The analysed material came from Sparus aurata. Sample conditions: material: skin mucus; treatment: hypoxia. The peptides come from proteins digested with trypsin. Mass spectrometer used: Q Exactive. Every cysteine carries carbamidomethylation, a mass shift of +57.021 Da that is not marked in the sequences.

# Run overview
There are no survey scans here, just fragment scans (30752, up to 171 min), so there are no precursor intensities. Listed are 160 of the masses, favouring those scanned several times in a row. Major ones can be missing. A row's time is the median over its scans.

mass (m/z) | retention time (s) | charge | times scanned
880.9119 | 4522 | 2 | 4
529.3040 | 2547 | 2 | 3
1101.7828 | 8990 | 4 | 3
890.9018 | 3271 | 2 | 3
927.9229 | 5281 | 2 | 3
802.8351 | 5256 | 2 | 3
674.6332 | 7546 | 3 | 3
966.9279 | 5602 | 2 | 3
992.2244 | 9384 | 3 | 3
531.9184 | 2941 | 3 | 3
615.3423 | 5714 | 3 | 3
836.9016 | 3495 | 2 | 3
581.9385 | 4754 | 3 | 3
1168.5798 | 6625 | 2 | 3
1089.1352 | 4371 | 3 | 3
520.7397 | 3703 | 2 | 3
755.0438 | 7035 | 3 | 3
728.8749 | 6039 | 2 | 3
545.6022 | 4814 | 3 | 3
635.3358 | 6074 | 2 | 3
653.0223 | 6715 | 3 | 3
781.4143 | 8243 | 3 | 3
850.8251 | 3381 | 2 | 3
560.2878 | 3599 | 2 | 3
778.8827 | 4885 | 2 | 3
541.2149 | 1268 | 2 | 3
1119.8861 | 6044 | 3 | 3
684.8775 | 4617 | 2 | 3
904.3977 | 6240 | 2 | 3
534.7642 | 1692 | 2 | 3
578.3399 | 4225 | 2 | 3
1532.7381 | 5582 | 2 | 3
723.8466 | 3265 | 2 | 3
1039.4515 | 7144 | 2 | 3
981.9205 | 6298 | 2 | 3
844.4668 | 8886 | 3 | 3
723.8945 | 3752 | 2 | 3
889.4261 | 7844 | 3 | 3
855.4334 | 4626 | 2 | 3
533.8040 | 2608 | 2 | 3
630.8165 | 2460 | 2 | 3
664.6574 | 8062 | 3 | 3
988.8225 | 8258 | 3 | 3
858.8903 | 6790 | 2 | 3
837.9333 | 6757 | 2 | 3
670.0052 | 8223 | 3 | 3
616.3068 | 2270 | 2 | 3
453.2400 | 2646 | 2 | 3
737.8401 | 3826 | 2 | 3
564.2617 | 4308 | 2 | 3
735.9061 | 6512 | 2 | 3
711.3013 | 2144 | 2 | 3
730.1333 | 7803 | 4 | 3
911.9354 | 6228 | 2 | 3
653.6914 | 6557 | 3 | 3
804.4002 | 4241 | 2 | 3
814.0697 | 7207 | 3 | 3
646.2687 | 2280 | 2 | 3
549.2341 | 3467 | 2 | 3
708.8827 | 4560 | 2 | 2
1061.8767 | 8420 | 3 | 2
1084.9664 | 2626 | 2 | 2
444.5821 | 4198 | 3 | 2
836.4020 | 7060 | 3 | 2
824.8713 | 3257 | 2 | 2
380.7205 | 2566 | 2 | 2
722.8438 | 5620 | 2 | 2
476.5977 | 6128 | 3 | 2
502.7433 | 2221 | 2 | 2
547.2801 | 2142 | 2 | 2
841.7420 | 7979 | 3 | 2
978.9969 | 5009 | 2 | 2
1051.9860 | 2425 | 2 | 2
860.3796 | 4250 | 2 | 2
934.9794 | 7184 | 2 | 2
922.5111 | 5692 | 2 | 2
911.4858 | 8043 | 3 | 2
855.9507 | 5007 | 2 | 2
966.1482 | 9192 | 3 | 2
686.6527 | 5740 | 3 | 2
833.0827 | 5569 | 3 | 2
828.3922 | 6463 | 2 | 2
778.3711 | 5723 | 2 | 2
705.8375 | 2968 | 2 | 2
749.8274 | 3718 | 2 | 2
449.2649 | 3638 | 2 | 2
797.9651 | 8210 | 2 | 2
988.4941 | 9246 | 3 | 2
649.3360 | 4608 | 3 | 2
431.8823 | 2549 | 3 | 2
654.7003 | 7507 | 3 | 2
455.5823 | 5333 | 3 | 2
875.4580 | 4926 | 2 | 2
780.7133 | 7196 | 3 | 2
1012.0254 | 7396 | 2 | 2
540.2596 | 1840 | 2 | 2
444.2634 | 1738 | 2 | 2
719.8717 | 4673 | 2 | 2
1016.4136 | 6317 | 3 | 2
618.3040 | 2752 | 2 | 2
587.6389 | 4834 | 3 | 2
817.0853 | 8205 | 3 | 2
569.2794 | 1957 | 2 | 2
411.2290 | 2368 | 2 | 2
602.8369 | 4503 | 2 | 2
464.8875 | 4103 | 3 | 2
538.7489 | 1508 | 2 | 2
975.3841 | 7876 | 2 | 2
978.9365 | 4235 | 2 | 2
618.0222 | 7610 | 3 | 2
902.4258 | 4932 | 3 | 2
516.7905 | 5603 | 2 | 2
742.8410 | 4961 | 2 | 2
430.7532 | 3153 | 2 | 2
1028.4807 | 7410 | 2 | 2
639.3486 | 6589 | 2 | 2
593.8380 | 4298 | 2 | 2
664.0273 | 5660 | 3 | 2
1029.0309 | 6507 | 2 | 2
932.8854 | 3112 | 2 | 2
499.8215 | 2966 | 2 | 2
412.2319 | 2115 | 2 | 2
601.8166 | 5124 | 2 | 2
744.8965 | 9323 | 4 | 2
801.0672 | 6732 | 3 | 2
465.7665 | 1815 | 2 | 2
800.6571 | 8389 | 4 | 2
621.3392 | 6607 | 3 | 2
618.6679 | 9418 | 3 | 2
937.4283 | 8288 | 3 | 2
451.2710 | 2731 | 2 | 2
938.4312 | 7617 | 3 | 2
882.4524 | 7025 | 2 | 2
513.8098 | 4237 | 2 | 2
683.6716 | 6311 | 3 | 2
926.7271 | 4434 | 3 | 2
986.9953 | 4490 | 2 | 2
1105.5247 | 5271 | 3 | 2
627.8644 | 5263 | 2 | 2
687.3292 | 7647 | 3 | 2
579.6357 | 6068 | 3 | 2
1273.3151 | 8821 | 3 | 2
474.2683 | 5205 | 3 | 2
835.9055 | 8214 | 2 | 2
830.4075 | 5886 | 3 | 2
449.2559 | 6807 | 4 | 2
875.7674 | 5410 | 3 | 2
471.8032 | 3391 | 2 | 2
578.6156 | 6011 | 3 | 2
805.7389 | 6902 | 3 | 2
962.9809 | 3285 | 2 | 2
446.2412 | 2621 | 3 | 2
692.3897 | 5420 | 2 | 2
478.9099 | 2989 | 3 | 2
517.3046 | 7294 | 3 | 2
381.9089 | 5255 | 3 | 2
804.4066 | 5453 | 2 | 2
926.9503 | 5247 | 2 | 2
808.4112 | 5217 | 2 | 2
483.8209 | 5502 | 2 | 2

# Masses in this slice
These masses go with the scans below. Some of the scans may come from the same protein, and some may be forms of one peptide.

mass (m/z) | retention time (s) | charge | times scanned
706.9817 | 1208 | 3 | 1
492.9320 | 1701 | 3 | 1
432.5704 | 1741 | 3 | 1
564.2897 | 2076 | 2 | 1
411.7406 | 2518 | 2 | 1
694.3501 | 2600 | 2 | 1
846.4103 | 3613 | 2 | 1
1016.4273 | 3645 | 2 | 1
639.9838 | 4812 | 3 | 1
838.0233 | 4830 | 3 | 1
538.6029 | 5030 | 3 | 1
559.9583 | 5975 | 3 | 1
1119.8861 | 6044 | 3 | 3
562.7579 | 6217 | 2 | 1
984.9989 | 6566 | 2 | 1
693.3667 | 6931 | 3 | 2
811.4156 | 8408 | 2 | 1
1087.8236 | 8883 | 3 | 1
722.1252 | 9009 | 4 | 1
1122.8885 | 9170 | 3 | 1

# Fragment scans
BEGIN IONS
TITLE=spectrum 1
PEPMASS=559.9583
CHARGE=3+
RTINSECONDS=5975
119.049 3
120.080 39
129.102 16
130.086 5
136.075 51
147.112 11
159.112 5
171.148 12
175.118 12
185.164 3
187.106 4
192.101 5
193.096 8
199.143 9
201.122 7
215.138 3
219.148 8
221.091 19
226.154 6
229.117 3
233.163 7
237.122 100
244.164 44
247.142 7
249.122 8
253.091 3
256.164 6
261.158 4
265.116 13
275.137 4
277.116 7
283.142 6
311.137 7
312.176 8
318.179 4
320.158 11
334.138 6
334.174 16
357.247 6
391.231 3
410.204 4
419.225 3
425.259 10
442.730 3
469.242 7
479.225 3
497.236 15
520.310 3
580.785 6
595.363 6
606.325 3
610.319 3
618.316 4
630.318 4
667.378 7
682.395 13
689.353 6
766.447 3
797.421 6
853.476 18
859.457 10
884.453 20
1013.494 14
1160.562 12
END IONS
Call: YGVVVFESDSGIIHR
Reliability: high
Protein: mannose-1-phosphate guanylyltransferase (GMPPB, A0A671XWE4)
Ion assignments: {"Imm-F": 120.080, "Imm-Y": 136.075, "y1": 175.118, "a2": 193.096, "b2": 221.091, "int. GVV": 256.164, "y4-NH3++": 261.158, "y2": 312.176, "b3": 320.158, "a4": 391.231, "b4": 419.225, "y3": 425.259, "y8++": 442.730, "y10++": 580.785, "y5": 595.363, "y11++": 630.318, "y6": 682.395, "y7": 797.421, "y8": 884.453, "y9": 1013.494, "y10": 1160.562}

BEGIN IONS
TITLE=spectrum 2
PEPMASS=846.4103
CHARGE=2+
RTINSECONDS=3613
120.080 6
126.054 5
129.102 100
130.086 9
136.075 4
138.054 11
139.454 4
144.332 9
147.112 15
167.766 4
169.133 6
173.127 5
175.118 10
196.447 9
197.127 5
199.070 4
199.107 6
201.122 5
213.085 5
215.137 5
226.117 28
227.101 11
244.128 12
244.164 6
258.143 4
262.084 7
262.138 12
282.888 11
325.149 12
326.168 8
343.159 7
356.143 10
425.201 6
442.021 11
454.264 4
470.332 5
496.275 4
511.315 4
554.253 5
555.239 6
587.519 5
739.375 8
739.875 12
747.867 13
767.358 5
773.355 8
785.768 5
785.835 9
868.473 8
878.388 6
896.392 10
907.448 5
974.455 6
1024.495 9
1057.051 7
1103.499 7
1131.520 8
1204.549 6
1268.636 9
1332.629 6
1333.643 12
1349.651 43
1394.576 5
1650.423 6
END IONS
Call: unknown

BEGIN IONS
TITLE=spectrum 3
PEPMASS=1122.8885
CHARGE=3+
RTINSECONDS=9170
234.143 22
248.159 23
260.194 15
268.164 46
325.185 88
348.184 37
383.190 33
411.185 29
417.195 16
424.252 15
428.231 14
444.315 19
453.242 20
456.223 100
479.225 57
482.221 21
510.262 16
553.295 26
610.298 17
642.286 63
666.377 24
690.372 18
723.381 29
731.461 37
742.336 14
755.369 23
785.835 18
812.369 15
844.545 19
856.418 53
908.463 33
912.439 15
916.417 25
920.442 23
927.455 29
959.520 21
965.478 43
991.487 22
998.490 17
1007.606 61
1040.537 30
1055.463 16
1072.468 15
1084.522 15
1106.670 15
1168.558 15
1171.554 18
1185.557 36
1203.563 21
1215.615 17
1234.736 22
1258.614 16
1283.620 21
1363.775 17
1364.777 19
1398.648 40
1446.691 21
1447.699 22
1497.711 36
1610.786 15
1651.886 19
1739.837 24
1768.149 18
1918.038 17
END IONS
Call: TVSELEQESSLPAVGVELVDNELATLYMNSK picked at isotope +1
Reliability: high
Protein: Transcription elongation factor SPT6 (SUPT6H, A0A671U1N2)
Ion assignments: {"y2": 234.143, "int. PAV": 268.164, "int. PAVG": 325.185, "y3": 348.184, "b4": 417.195, "int. PAVGV": 424.252, "y4": 479.225, "int. PAVGVE": 553.295, "y5": 642.286, "y6": 755.369, "y7": 856.418, "b8": 916.417, "y8": 927.455, "y9": 1040.537, "b10-H2O": 1072.468, "b11-H2O": 1185.557, "b11": 1203.563, "y11": 1283.620, "y12": 1398.648, "y13": 1497.711, "y14": 1610.786, "y15": 1739.837}

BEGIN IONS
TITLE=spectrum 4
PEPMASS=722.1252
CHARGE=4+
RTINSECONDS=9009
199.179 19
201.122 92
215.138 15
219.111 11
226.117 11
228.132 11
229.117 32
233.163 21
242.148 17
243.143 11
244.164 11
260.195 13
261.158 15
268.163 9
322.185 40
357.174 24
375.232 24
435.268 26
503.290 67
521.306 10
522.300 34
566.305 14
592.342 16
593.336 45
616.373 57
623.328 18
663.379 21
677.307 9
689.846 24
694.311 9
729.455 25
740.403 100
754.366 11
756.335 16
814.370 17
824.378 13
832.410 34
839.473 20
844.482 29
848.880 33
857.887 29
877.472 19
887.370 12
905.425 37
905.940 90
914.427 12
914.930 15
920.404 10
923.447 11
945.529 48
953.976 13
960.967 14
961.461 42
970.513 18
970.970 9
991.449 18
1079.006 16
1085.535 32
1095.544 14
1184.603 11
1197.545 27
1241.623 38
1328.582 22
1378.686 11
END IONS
Call: IAHIMGPPDQCQHAASIITDLLQSIR
Reliability: high
Protein: KH-type splicing regulatory protein (KHSRP, A0A671TKQ4)
Ion assignments: {"y4-H2O++": 243.143, "b3": 322.185, "y3": 375.232, "b4": 435.268, "y4": 503.290, "b5": 566.305, "y5": 616.373, "b6": 623.328, "y6": 729.455, "b15++": 814.370, "y7": 844.482, "b16-H2O++": 848.880, "b16++": 857.887, "b17-H2O++": 905.425, "b17++": 914.427, "b17++ iso1": 914.930, "y8": 945.529, "b18++": 970.970, "b20++": 1079.006}
Probable second peptide in the scan: DLQFGVEHGVDMVFASFIR, charge 3, m/z 723.02; its peaks: b2 229.117, b3 357.174, y4 522.300, y5 593.336, y6 740.403, y7 839.473, y8 970.513, y9 1085.535, y10 1184.603, b11 1197.545, y11 1241.623, b12 1328.582, y12 1378.686

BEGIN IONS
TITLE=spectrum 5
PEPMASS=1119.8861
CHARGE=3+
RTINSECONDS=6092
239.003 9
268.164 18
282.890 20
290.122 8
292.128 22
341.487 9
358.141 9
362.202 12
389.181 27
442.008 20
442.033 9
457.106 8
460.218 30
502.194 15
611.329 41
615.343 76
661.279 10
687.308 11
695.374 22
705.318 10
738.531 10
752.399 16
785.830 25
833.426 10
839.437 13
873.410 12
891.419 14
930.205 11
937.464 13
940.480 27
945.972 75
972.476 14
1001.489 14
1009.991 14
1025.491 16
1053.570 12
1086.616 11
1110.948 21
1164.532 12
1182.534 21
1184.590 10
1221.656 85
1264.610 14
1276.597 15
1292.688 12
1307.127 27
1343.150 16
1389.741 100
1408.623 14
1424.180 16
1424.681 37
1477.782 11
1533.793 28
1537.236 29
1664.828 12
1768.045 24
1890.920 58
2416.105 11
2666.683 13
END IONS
Call: ATLPQYASSASVYQPEMGSPAPAITSHPGVTNK
Reliability: high
Protein: Oxysterol-binding protein (LOC115575913, A0A671TYZ2)
Ion assignments: {"b3-H2O": 268.164, "int. QY": 292.128, "int. PEM": 358.141, "y3": 362.202, "int. PQY": 389.181, "int. PQYA": 460.218, "int. PEMGS": 502.194, "y12++": 611.329, "y6": 615.343, "y14++": 695.374, "y7": 752.399, "y8": 839.437, "y19-NH3++": 937.464, "y9": 940.480, "y19++": 945.972, "b10-H2O": 972.476, "y20-NH3++": 1001.489, "y20++": 1009.991, "y10": 1053.570, "y23++": 1184.590, "y12": 1221.656, "y13": 1292.688, "y26++": 1307.127, "y14": 1389.741, "y28++": 1424.180, "y28++ iso1": 1424.681, "y16": 1533.793, "y17": 1664.828, "y19": 1890.920}

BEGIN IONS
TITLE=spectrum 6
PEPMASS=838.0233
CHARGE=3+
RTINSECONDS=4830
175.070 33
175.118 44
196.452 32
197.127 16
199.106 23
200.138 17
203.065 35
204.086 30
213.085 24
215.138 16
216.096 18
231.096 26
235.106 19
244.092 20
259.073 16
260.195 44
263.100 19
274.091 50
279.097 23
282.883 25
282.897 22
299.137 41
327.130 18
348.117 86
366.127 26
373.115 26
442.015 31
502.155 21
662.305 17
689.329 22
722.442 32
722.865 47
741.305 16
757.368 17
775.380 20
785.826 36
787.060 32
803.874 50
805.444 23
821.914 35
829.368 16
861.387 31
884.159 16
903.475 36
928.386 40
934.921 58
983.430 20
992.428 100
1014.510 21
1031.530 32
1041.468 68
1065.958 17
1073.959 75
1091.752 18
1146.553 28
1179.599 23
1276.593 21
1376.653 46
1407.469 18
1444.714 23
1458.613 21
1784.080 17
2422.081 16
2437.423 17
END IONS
Call: DSYYDFDTETEDQKQEEELK
Reliability: high
Protein: Transcription elongation factor SPT6 (SUPT6H, A0A671U1N2)
Ion assignments: {"a2": 175.070, "b2": 203.065, "y2": 260.195, "b3-H2O": 348.117, "b3": 366.127, "y6-H2O": 757.368, "y6": 775.380, "y13++": 803.874, "y14++": 861.387, "y7": 903.475, "y15++": 934.921, "y16-H2O++": 983.430, "y16++": 992.428, "y8-NH3": 1014.510, "y8": 1031.530, "y17++": 1073.959, "y9": 1146.553, "y11": 1376.653}

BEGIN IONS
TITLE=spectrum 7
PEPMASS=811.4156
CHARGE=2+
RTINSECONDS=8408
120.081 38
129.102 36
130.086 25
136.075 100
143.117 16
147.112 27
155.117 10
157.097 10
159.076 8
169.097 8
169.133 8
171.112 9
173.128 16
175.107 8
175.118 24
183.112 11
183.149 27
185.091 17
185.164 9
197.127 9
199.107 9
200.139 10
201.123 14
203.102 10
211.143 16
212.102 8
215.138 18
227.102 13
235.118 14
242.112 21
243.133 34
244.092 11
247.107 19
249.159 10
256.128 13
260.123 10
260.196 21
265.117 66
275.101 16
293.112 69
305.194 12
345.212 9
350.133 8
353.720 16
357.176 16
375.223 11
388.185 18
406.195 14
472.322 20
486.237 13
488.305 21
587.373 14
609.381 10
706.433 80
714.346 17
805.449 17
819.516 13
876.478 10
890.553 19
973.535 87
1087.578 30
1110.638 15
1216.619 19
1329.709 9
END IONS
Call: not identified

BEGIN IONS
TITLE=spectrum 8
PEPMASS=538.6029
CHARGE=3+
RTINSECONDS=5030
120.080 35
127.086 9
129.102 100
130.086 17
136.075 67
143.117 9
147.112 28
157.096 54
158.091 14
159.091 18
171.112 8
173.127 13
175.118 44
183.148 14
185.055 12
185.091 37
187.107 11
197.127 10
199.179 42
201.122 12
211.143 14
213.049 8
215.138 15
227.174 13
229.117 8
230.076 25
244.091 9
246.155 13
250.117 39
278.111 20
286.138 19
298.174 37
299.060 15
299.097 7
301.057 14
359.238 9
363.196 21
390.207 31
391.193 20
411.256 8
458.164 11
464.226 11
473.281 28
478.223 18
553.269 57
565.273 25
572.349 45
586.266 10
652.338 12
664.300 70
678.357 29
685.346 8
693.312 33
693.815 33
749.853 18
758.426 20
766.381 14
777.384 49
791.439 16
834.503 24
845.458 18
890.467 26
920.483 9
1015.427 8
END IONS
Call: NYILDQTNVYGSAR
Reliability: high
Protein: Heterogeneous nuclear ribonucleoprotein U like 1 (HNRNPUL1, A0A671XLI7)
Ion assignments: {"Imm-Y": 136.075, "y1-NH3": 158.091, "y1": 175.118, "y2": 246.155, "a2": 250.117, "b2": 278.111, "y4": 390.207, "b3": 391.193, "y5": 553.269, "y6": 652.338, "y7": 766.381}
Probable second peptide in the scan: SPLLWDTSR, charge 2, m/z 537.78; its peaks: b2 185.091, b3 298.174, y3 363.196, b4 411.256, y4 478.223, y5 664.300, y6 777.384, y7 890.467

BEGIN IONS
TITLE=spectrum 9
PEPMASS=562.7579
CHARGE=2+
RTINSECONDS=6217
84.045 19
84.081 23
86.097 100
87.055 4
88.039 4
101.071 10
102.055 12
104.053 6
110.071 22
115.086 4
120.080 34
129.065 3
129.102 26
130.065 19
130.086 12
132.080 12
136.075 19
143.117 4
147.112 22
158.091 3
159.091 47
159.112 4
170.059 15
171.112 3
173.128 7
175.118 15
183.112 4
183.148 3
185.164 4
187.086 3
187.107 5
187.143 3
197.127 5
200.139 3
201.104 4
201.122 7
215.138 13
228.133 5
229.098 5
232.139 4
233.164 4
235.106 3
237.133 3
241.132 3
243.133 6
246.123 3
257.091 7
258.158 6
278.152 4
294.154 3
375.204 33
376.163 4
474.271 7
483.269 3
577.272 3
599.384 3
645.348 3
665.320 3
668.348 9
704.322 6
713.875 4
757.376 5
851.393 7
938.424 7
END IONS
Call: WSFDDVPMK
Reliability: high
Protein: Protein BCCIP homolog (BCCIP, A0A671Y4L9)
Ion assignments: {"Imm-K-NH3": 84.081, "Imm-D": 88.039, "Imm-M": 104.053, "Imm-F": 120.080, "y1-H2O": 129.102, "y1-NH3": 130.086, "y1": 147.112, "Imm-W": 159.091, "a2": 246.123, "y2": 278.152, "y3": 375.204, "y4": 474.271, "y6": 704.322, "y7": 851.393, "y8": 938.424}

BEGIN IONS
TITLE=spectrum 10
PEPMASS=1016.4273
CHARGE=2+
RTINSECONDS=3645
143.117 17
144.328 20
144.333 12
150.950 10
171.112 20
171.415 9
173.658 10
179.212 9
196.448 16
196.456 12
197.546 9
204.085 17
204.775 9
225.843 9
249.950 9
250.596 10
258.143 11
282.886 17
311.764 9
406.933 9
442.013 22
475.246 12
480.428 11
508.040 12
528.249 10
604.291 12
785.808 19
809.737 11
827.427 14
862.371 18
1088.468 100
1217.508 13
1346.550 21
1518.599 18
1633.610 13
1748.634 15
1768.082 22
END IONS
Call: GLIDDGDEEPEEEEEAQK
Reliability: high
Protein: Transcription elongation factor SPT6 (SUPT6H, A0A671U1N2)
Ion assignments: {"a2": 143.117, "b2": 171.112, "y2-NH3": 258.143, "y4": 475.246, "y5": 604.291, "y7": 862.371, "y9": 1088.468, "y10": 1217.508, "y11": 1346.550, "y13": 1518.599, "y14": 1633.610, "y15": 1748.634}

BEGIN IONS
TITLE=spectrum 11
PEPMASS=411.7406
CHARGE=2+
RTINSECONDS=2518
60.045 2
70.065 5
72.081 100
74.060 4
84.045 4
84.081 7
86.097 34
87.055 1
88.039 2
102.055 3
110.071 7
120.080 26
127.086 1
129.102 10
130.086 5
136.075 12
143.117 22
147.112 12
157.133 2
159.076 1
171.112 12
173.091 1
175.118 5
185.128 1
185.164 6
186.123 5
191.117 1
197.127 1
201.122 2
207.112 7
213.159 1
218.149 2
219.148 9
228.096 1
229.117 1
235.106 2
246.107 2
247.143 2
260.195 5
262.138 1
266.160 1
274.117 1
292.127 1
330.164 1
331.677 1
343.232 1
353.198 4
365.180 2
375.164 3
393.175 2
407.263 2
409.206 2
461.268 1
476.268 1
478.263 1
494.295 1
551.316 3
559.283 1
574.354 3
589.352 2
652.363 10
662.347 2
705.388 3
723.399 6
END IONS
Call: VATGSFLK
Reliability: high
Protein: PurE domain-containing protein (PAICS, A0A671TYT7)
Ion assignments: {"Imm-S": 60.045, "Imm-V": 72.081, "Imm-T": 74.060, "Imm-K-NH3": 84.081, "Imm-L/I": 86.097, "Imm-F": 120.080, "y1-H2O": 129.102, "y1-NH3": 130.086, "a2": 143.117, "y1": 147.112, "int. TG": 159.076, "b2": 171.112, "int. AT": 173.091, "int. SF-CO": 207.112, "int. TGS-H2O": 228.096, "int. SF": 235.106, "int. TGS": 246.107, "y2": 260.195, "int. GSF-H2O": 274.117, "int. GSF": 292.127, "y7-H2O++": 353.198, "int. TGSF": 393.175, "y3": 407.263, "y4": 494.295, "y5": 551.316, "y6": 652.363, "y7-H2O": 705.388, "y7": 723.399}

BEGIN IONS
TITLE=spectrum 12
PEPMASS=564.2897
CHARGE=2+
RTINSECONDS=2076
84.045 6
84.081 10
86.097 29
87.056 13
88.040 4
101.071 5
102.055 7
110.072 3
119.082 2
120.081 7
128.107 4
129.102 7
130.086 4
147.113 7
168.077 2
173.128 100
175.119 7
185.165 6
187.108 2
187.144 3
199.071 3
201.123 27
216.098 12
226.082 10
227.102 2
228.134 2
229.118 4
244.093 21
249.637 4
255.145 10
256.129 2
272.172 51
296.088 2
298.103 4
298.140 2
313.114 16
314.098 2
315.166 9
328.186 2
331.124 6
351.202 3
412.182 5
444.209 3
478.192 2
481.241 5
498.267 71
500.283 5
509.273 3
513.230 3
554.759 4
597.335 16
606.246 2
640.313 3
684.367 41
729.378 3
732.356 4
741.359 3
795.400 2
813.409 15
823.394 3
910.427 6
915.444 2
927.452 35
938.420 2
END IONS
Call: SINESVPEPR
Reliability: high
Protein: mannose-1-phosphate guanylyltransferase (GMPPB, A0A671XWE4)
Ion assignments: {"Imm-E-H2O": 84.045, "Imm-L/I": 86.097, "Imm-N": 87.056, "Imm-E": 102.055, "a2": 173.128, "y1": 175.119, "int. SV": 187.108, "b2": 201.123, "int. NE-CO": 216.098, "int. NE-H2O": 226.082, "int. PE": 227.102, "int. IN": 228.134, "int. NE": 244.093, "y2-NH3": 255.145, "y2": 272.172, "b3-NH3": 298.140, "int. NES-H2O": 313.114, "b3": 315.166, "int. NES": 331.124, "b4": 444.209, "y4-NH3": 481.241, "y4": 498.267, "b5-H2O": 513.230, "y5": 597.335, "y6": 684.367, "y7-H2O": 795.400, "y7": 813.409, "y8-NH3": 910.427, "y8": 927.452}

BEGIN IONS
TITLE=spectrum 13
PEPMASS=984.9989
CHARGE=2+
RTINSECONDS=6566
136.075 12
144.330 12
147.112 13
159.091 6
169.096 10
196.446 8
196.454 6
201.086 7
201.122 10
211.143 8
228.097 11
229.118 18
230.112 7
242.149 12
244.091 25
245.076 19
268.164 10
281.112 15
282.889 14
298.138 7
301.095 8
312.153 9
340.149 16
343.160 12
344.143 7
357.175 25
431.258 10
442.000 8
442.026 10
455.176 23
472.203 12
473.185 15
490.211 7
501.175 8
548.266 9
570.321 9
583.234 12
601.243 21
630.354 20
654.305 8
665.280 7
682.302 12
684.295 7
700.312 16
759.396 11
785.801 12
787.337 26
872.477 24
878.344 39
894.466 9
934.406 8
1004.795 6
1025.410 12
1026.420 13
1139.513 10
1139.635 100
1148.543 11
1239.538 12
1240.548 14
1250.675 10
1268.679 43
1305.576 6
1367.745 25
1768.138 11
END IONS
Call: no peptide assigned

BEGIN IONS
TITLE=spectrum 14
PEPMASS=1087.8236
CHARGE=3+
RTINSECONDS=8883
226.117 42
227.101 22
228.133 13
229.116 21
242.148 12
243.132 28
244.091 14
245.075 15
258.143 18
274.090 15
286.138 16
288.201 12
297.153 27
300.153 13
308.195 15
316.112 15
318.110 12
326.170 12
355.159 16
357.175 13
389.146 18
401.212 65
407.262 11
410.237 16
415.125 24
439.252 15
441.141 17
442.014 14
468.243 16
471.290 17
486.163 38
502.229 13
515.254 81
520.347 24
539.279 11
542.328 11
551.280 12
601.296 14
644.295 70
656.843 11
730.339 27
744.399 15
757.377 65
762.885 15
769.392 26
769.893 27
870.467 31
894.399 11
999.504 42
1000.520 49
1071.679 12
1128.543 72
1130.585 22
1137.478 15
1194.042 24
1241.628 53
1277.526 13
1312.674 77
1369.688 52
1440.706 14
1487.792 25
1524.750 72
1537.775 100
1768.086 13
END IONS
Call: MAVDALEYDESAEDANPAGALEEILENPER
Reliability: fairly high
Protein: Transcription elongation factor SPT6 (SUPT6H, A0A671U1N2)
Ion assignments: {"int. PAG": 226.117, "int. PE": 227.101, "int. GAL": 242.148, "int. LE": 243.132, "int. EN": 244.091, "int. DE": 245.075, "int. AVD": 286.138, "int. PAGA": 297.153, "int. DAL": 300.153, "int. AED": 316.112, "int. LEN": 357.175, "y3": 401.212, "int. PAGAL": 410.237, "y4": 515.254, "int. PAGALE": 539.279, "b6": 601.296, "y5": 644.295, "y11++": 656.843, "b7": 730.339, "y6": 757.377, "y14++": 769.392, "y14++ iso1": 769.893, "y7": 870.467, "y8": 999.504, "y9": 1128.543, "b10": 1137.478, "y10": 1241.628, "b12-H2O": 1277.526, "y11": 1312.674, "y12": 1369.688, "y14": 1537.775}

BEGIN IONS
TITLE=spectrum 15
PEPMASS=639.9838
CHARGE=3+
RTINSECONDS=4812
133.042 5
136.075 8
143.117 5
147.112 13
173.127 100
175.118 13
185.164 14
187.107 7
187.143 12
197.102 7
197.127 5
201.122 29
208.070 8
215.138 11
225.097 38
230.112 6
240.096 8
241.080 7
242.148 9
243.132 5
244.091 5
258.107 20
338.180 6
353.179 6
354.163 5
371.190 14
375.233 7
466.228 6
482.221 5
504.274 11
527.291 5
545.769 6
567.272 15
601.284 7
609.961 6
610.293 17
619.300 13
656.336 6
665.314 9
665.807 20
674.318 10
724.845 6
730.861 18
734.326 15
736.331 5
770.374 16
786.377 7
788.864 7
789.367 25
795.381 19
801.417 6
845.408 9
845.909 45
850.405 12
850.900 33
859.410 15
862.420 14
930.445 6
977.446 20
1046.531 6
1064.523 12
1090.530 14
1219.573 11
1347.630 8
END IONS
Call: SLQEIQELDKDDESLR
Reliability: high
Protein: Rho GDP-dissociation inhibitor 1 (ARHGDIA, A0A671YPH1)
Ion assignments: {"a2": 173.127, "y1": 175.118, "b2": 201.122, "int. EI-CO": 215.138, "int. QE-CO": 230.112, "int. QE-H2O": 240.096, "int. LQ": 242.148, "int. EI": 243.132, "int. QE": 258.107, "int. LQE-H2O": 353.179, "int. LQE": 371.190, "y3": 375.233, "y4": 504.274, "y9++": 545.769, "y5-H2O": 601.284, "y10++": 610.293, "y5": 619.300, "y11-H2O++": 665.314, "y11-NH3++": 665.807, "y11++": 674.318, "y12++": 730.861, "y6": 734.326, "y13-H2O++": 786.377, "y13++": 795.381, "y14-H2O++": 850.405, "y14-NH3++": 850.900, "y14++": 859.410, "y7": 862.420, "y8": 977.446, "y9": 1090.530, "y10": 1219.573, "y11": 1347.630}

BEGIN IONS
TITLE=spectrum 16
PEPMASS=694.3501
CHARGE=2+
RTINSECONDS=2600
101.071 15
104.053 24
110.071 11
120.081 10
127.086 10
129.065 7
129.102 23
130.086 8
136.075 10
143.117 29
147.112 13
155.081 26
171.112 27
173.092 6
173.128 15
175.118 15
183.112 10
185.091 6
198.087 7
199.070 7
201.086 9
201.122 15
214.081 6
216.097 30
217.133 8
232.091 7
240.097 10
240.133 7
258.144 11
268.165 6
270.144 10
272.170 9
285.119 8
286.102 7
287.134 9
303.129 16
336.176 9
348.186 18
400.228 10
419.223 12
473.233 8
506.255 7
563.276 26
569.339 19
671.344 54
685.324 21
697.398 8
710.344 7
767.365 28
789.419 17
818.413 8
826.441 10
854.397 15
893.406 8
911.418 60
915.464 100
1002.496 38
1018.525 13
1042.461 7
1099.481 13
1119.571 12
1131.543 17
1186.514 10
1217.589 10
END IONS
Call: AVSQSPFPSSPQR
Reliability: high
Protein: Dynamin-1-like protein (DNM1L, A0A671VDK2)
Ion assignments: {"Imm-Q": 101.071, "Imm-F": 120.081, "a2": 143.117, "b2": 171.112, "y1": 175.118, "b3-H2O": 240.133, "b3": 258.144, "int. SQS-H2O": 285.119, "int. SQS": 303.129, "y6++": 336.176, "y3": 400.228, "b5": 473.233, "y6": 671.344, "y7": 818.413, "y8": 915.464, "y9": 1002.496, "y11": 1217.589}
Probable second peptide in the scan: LSSGMGSGFGSAGGSK, charge 2, m/z 693.82; its peaks: y1 147.112, b2 201.122, y4 348.186, y5 419.223, y6 506.255, y7 563.276, y8 710.344, y9 767.365, y10 854.397, y11 911.418, y12 1042.461, y13 1099.481, y14 1186.514

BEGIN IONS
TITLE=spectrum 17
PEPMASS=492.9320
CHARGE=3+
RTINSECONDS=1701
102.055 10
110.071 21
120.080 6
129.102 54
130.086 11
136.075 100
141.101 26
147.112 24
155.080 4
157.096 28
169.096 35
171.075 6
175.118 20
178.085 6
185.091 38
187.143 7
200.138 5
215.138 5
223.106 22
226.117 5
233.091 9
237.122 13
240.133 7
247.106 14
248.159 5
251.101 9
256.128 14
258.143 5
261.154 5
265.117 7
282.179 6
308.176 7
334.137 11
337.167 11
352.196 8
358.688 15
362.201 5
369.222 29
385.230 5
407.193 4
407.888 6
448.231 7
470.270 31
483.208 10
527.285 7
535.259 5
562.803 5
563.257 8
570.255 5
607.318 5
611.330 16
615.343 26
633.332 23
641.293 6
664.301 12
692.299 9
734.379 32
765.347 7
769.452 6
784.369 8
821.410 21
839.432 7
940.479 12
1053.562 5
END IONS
Relative to scan 5, the neutral mass is about 1880.86 Da lighter. Recurring here: scan 5's y3, y6, y8, y9, y10 and y12++.
Call: SPAPAITSHPGVTNK
Reliability: high
Protein: Oxysterol-binding protein (LOC115575913, A0A671TYZ2)
Ion assignments: {"Imm-H": 110.071, "y1-H2O": 129.102, "y1-NH3": 130.086, "y1": 147.112, "a2": 157.096, "b2": 185.091, "int. APA": 240.133, "b3": 256.128, "int. GVT": 258.143, "y2": 261.154, "int. PAI": 282.179, "y6++": 308.176, "y3": 362.201, "y12+++": 407.888, "y10++": 527.285, "y11++": 562.803, "int. PAITSH": 607.318, "y12++": 611.330, "y6": 615.343, "y8": 839.432, "y9": 940.479, "y10": 1053.562}

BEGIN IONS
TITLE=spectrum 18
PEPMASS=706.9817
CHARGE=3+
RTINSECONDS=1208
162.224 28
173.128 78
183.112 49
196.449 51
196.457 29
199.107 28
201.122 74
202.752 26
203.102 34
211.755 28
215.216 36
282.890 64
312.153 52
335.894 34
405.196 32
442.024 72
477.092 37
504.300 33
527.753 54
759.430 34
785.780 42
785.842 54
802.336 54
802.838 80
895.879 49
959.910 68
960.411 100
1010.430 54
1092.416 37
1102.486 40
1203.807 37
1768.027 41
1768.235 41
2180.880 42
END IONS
Call: VTESVAEGEDKETDSHEEK
Reliability: fairly high
Protein: Formin binding protein 4 (FNBP4, A0A671TXS0)
Ion assignments: {"a2": 173.128, "b2-H2O": 183.112, "b2": 201.122, "y3++": 203.102, "b3-H2O": 312.153, "y3": 405.196, "y14++": 802.336, "y14++ iso1": 802.838, "y17++": 959.910, "y17++ iso1": 960.411, "y18++": 1010.430}

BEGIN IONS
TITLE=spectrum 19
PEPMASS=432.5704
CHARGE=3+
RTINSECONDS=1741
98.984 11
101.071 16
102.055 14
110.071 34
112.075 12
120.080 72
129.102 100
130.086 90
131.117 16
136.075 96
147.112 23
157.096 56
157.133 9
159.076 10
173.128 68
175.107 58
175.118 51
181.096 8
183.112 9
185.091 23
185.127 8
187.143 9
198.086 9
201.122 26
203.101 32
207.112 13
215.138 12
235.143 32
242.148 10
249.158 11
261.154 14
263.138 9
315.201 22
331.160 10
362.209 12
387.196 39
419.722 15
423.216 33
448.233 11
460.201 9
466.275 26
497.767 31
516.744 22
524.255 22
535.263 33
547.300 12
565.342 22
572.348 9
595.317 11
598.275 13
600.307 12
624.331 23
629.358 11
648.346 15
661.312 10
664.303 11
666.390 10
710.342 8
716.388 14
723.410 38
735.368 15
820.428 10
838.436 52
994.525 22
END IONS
Call: TTVGVDGTVYRK
Reliability: high
Protein: Phosphotransferase (LOC115594786, A0A671VAV2)
Ion assignments: {"y1-H2O": 129.102, "y1-NH3": 130.086, "Imm-Y": 136.075, "y1": 147.112, "a2": 175.107, "b2-H2O": 185.091, "b2": 203.101, "y6++": 362.209, "y7++": 419.722, "y3": 466.275, "y9++": 497.767, "y10++": 547.300, "y4": 565.342, "p++": 648.346, "y5": 666.390, "y6": 723.410, "y7-H2O": 820.428, "y7": 838.436, "y9": 994.525}

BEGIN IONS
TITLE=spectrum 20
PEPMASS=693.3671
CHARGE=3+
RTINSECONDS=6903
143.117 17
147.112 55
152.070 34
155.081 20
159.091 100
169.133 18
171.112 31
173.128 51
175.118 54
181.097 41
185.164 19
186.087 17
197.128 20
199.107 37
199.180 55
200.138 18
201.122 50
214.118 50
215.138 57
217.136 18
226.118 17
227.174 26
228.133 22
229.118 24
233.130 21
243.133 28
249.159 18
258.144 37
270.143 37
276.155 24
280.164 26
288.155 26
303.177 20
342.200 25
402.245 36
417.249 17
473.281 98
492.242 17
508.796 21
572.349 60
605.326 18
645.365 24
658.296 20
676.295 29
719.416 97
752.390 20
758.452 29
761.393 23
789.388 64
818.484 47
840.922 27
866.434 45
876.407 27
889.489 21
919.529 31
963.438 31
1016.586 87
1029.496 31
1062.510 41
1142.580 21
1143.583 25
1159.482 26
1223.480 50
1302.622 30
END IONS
Call: IKAEYEGDGVPTVFVAVAGR
Reliability: high
Protein: PurE domain-containing protein (PAICS, A0A671TYT7)
Ion assignments: {"y1": 175.118, "int. VAG": 228.133, "y3": 303.177, "y4": 402.245, "int. VFVA": 417.249, "y5": 473.281, "int. KAEY": 492.242, "y10++": 508.796, "y6": 572.349, "b5": 605.326, "y7": 719.416, "y8": 818.484, "y9": 919.529, "b9": 963.438, "y10": 1016.586, "b10": 1062.510}

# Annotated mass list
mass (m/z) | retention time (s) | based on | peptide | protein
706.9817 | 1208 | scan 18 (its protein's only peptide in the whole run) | VTESVAEGEDKETDSHEEK | FNBP4 (rests on one peptide)
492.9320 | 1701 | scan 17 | SPAPAITSHPGVTNK | Oxysterol-binding protein (A0A671TYZ2)
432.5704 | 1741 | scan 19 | TTVGVDGTVYRK | Phosphotransferase (A0A671VAV2)
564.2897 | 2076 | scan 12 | SINESVPEPR | GMPPB
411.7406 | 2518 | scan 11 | VATGSFLK | PAICS
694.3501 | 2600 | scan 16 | AVSQSPFPSSPQR | DNM1L
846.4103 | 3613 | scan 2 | not assigned | -
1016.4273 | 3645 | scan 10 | GLIDDGDEEPEEEEEAQK | SUPT6H
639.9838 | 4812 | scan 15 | SLQEIQELDKDDESLR | ARHGDIA
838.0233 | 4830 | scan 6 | DSYYDFDTETEDQKQEEELK | SUPT6H
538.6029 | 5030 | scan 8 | NYILDQTNVYGSAR | HNRNPUL1
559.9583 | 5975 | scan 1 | YGVVVFESDSGIIHR | GMPPB
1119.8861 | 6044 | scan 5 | ATLPQYASSASVYQPEMGSPAPAITSHPGVTNK | Oxysterol-binding protein (A0A671TYZ2)
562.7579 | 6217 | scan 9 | WSFDDVPMK | BCCIP
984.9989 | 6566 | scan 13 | not assigned | -
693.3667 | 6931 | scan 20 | IKAEYEGDGVPTVFVAVAGR | PAICS
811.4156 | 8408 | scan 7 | not assigned | -
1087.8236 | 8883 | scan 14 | MAVDALEYDESAEDANPAGALEEILENPER | SUPT6H
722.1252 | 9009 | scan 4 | IAHIMGPPDQCQHAASIITDLLQSIR | KHSRP
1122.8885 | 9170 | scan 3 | TVSELEQESSLPAVGVELVDNELATLYMNSK picked at isotope +1 | SUPT6H

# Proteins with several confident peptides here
- Scans 1 and 12: 2 peptides of mannose-1-phosphate guanylyltransferase (GMPPB, A0A671XWE4). These scans cover residues 149-163 and 353-362 of its 365 residues.
- Scans 3, 6, 10 and 14: 4 peptides of Transcription elongation factor SPT6 (SUPT6H, A0A671U1N2). These scans cover residues 52-69, 856-886, 1058-1087 and 1287-1306 of its 1763 residues.
- Scans 5 and 17: 2 peptides of Oxysterol-binding protein (LOC115575913, A0A671TYZ2). These scans cover residues 215-247 of its 896 residues.
- Scans 11 and 20: 2 peptides of PurE domain-containing protein (PAICS, A0A671TYT7). These scans cover residues 717-724 and 926-945 of its 1039 residues.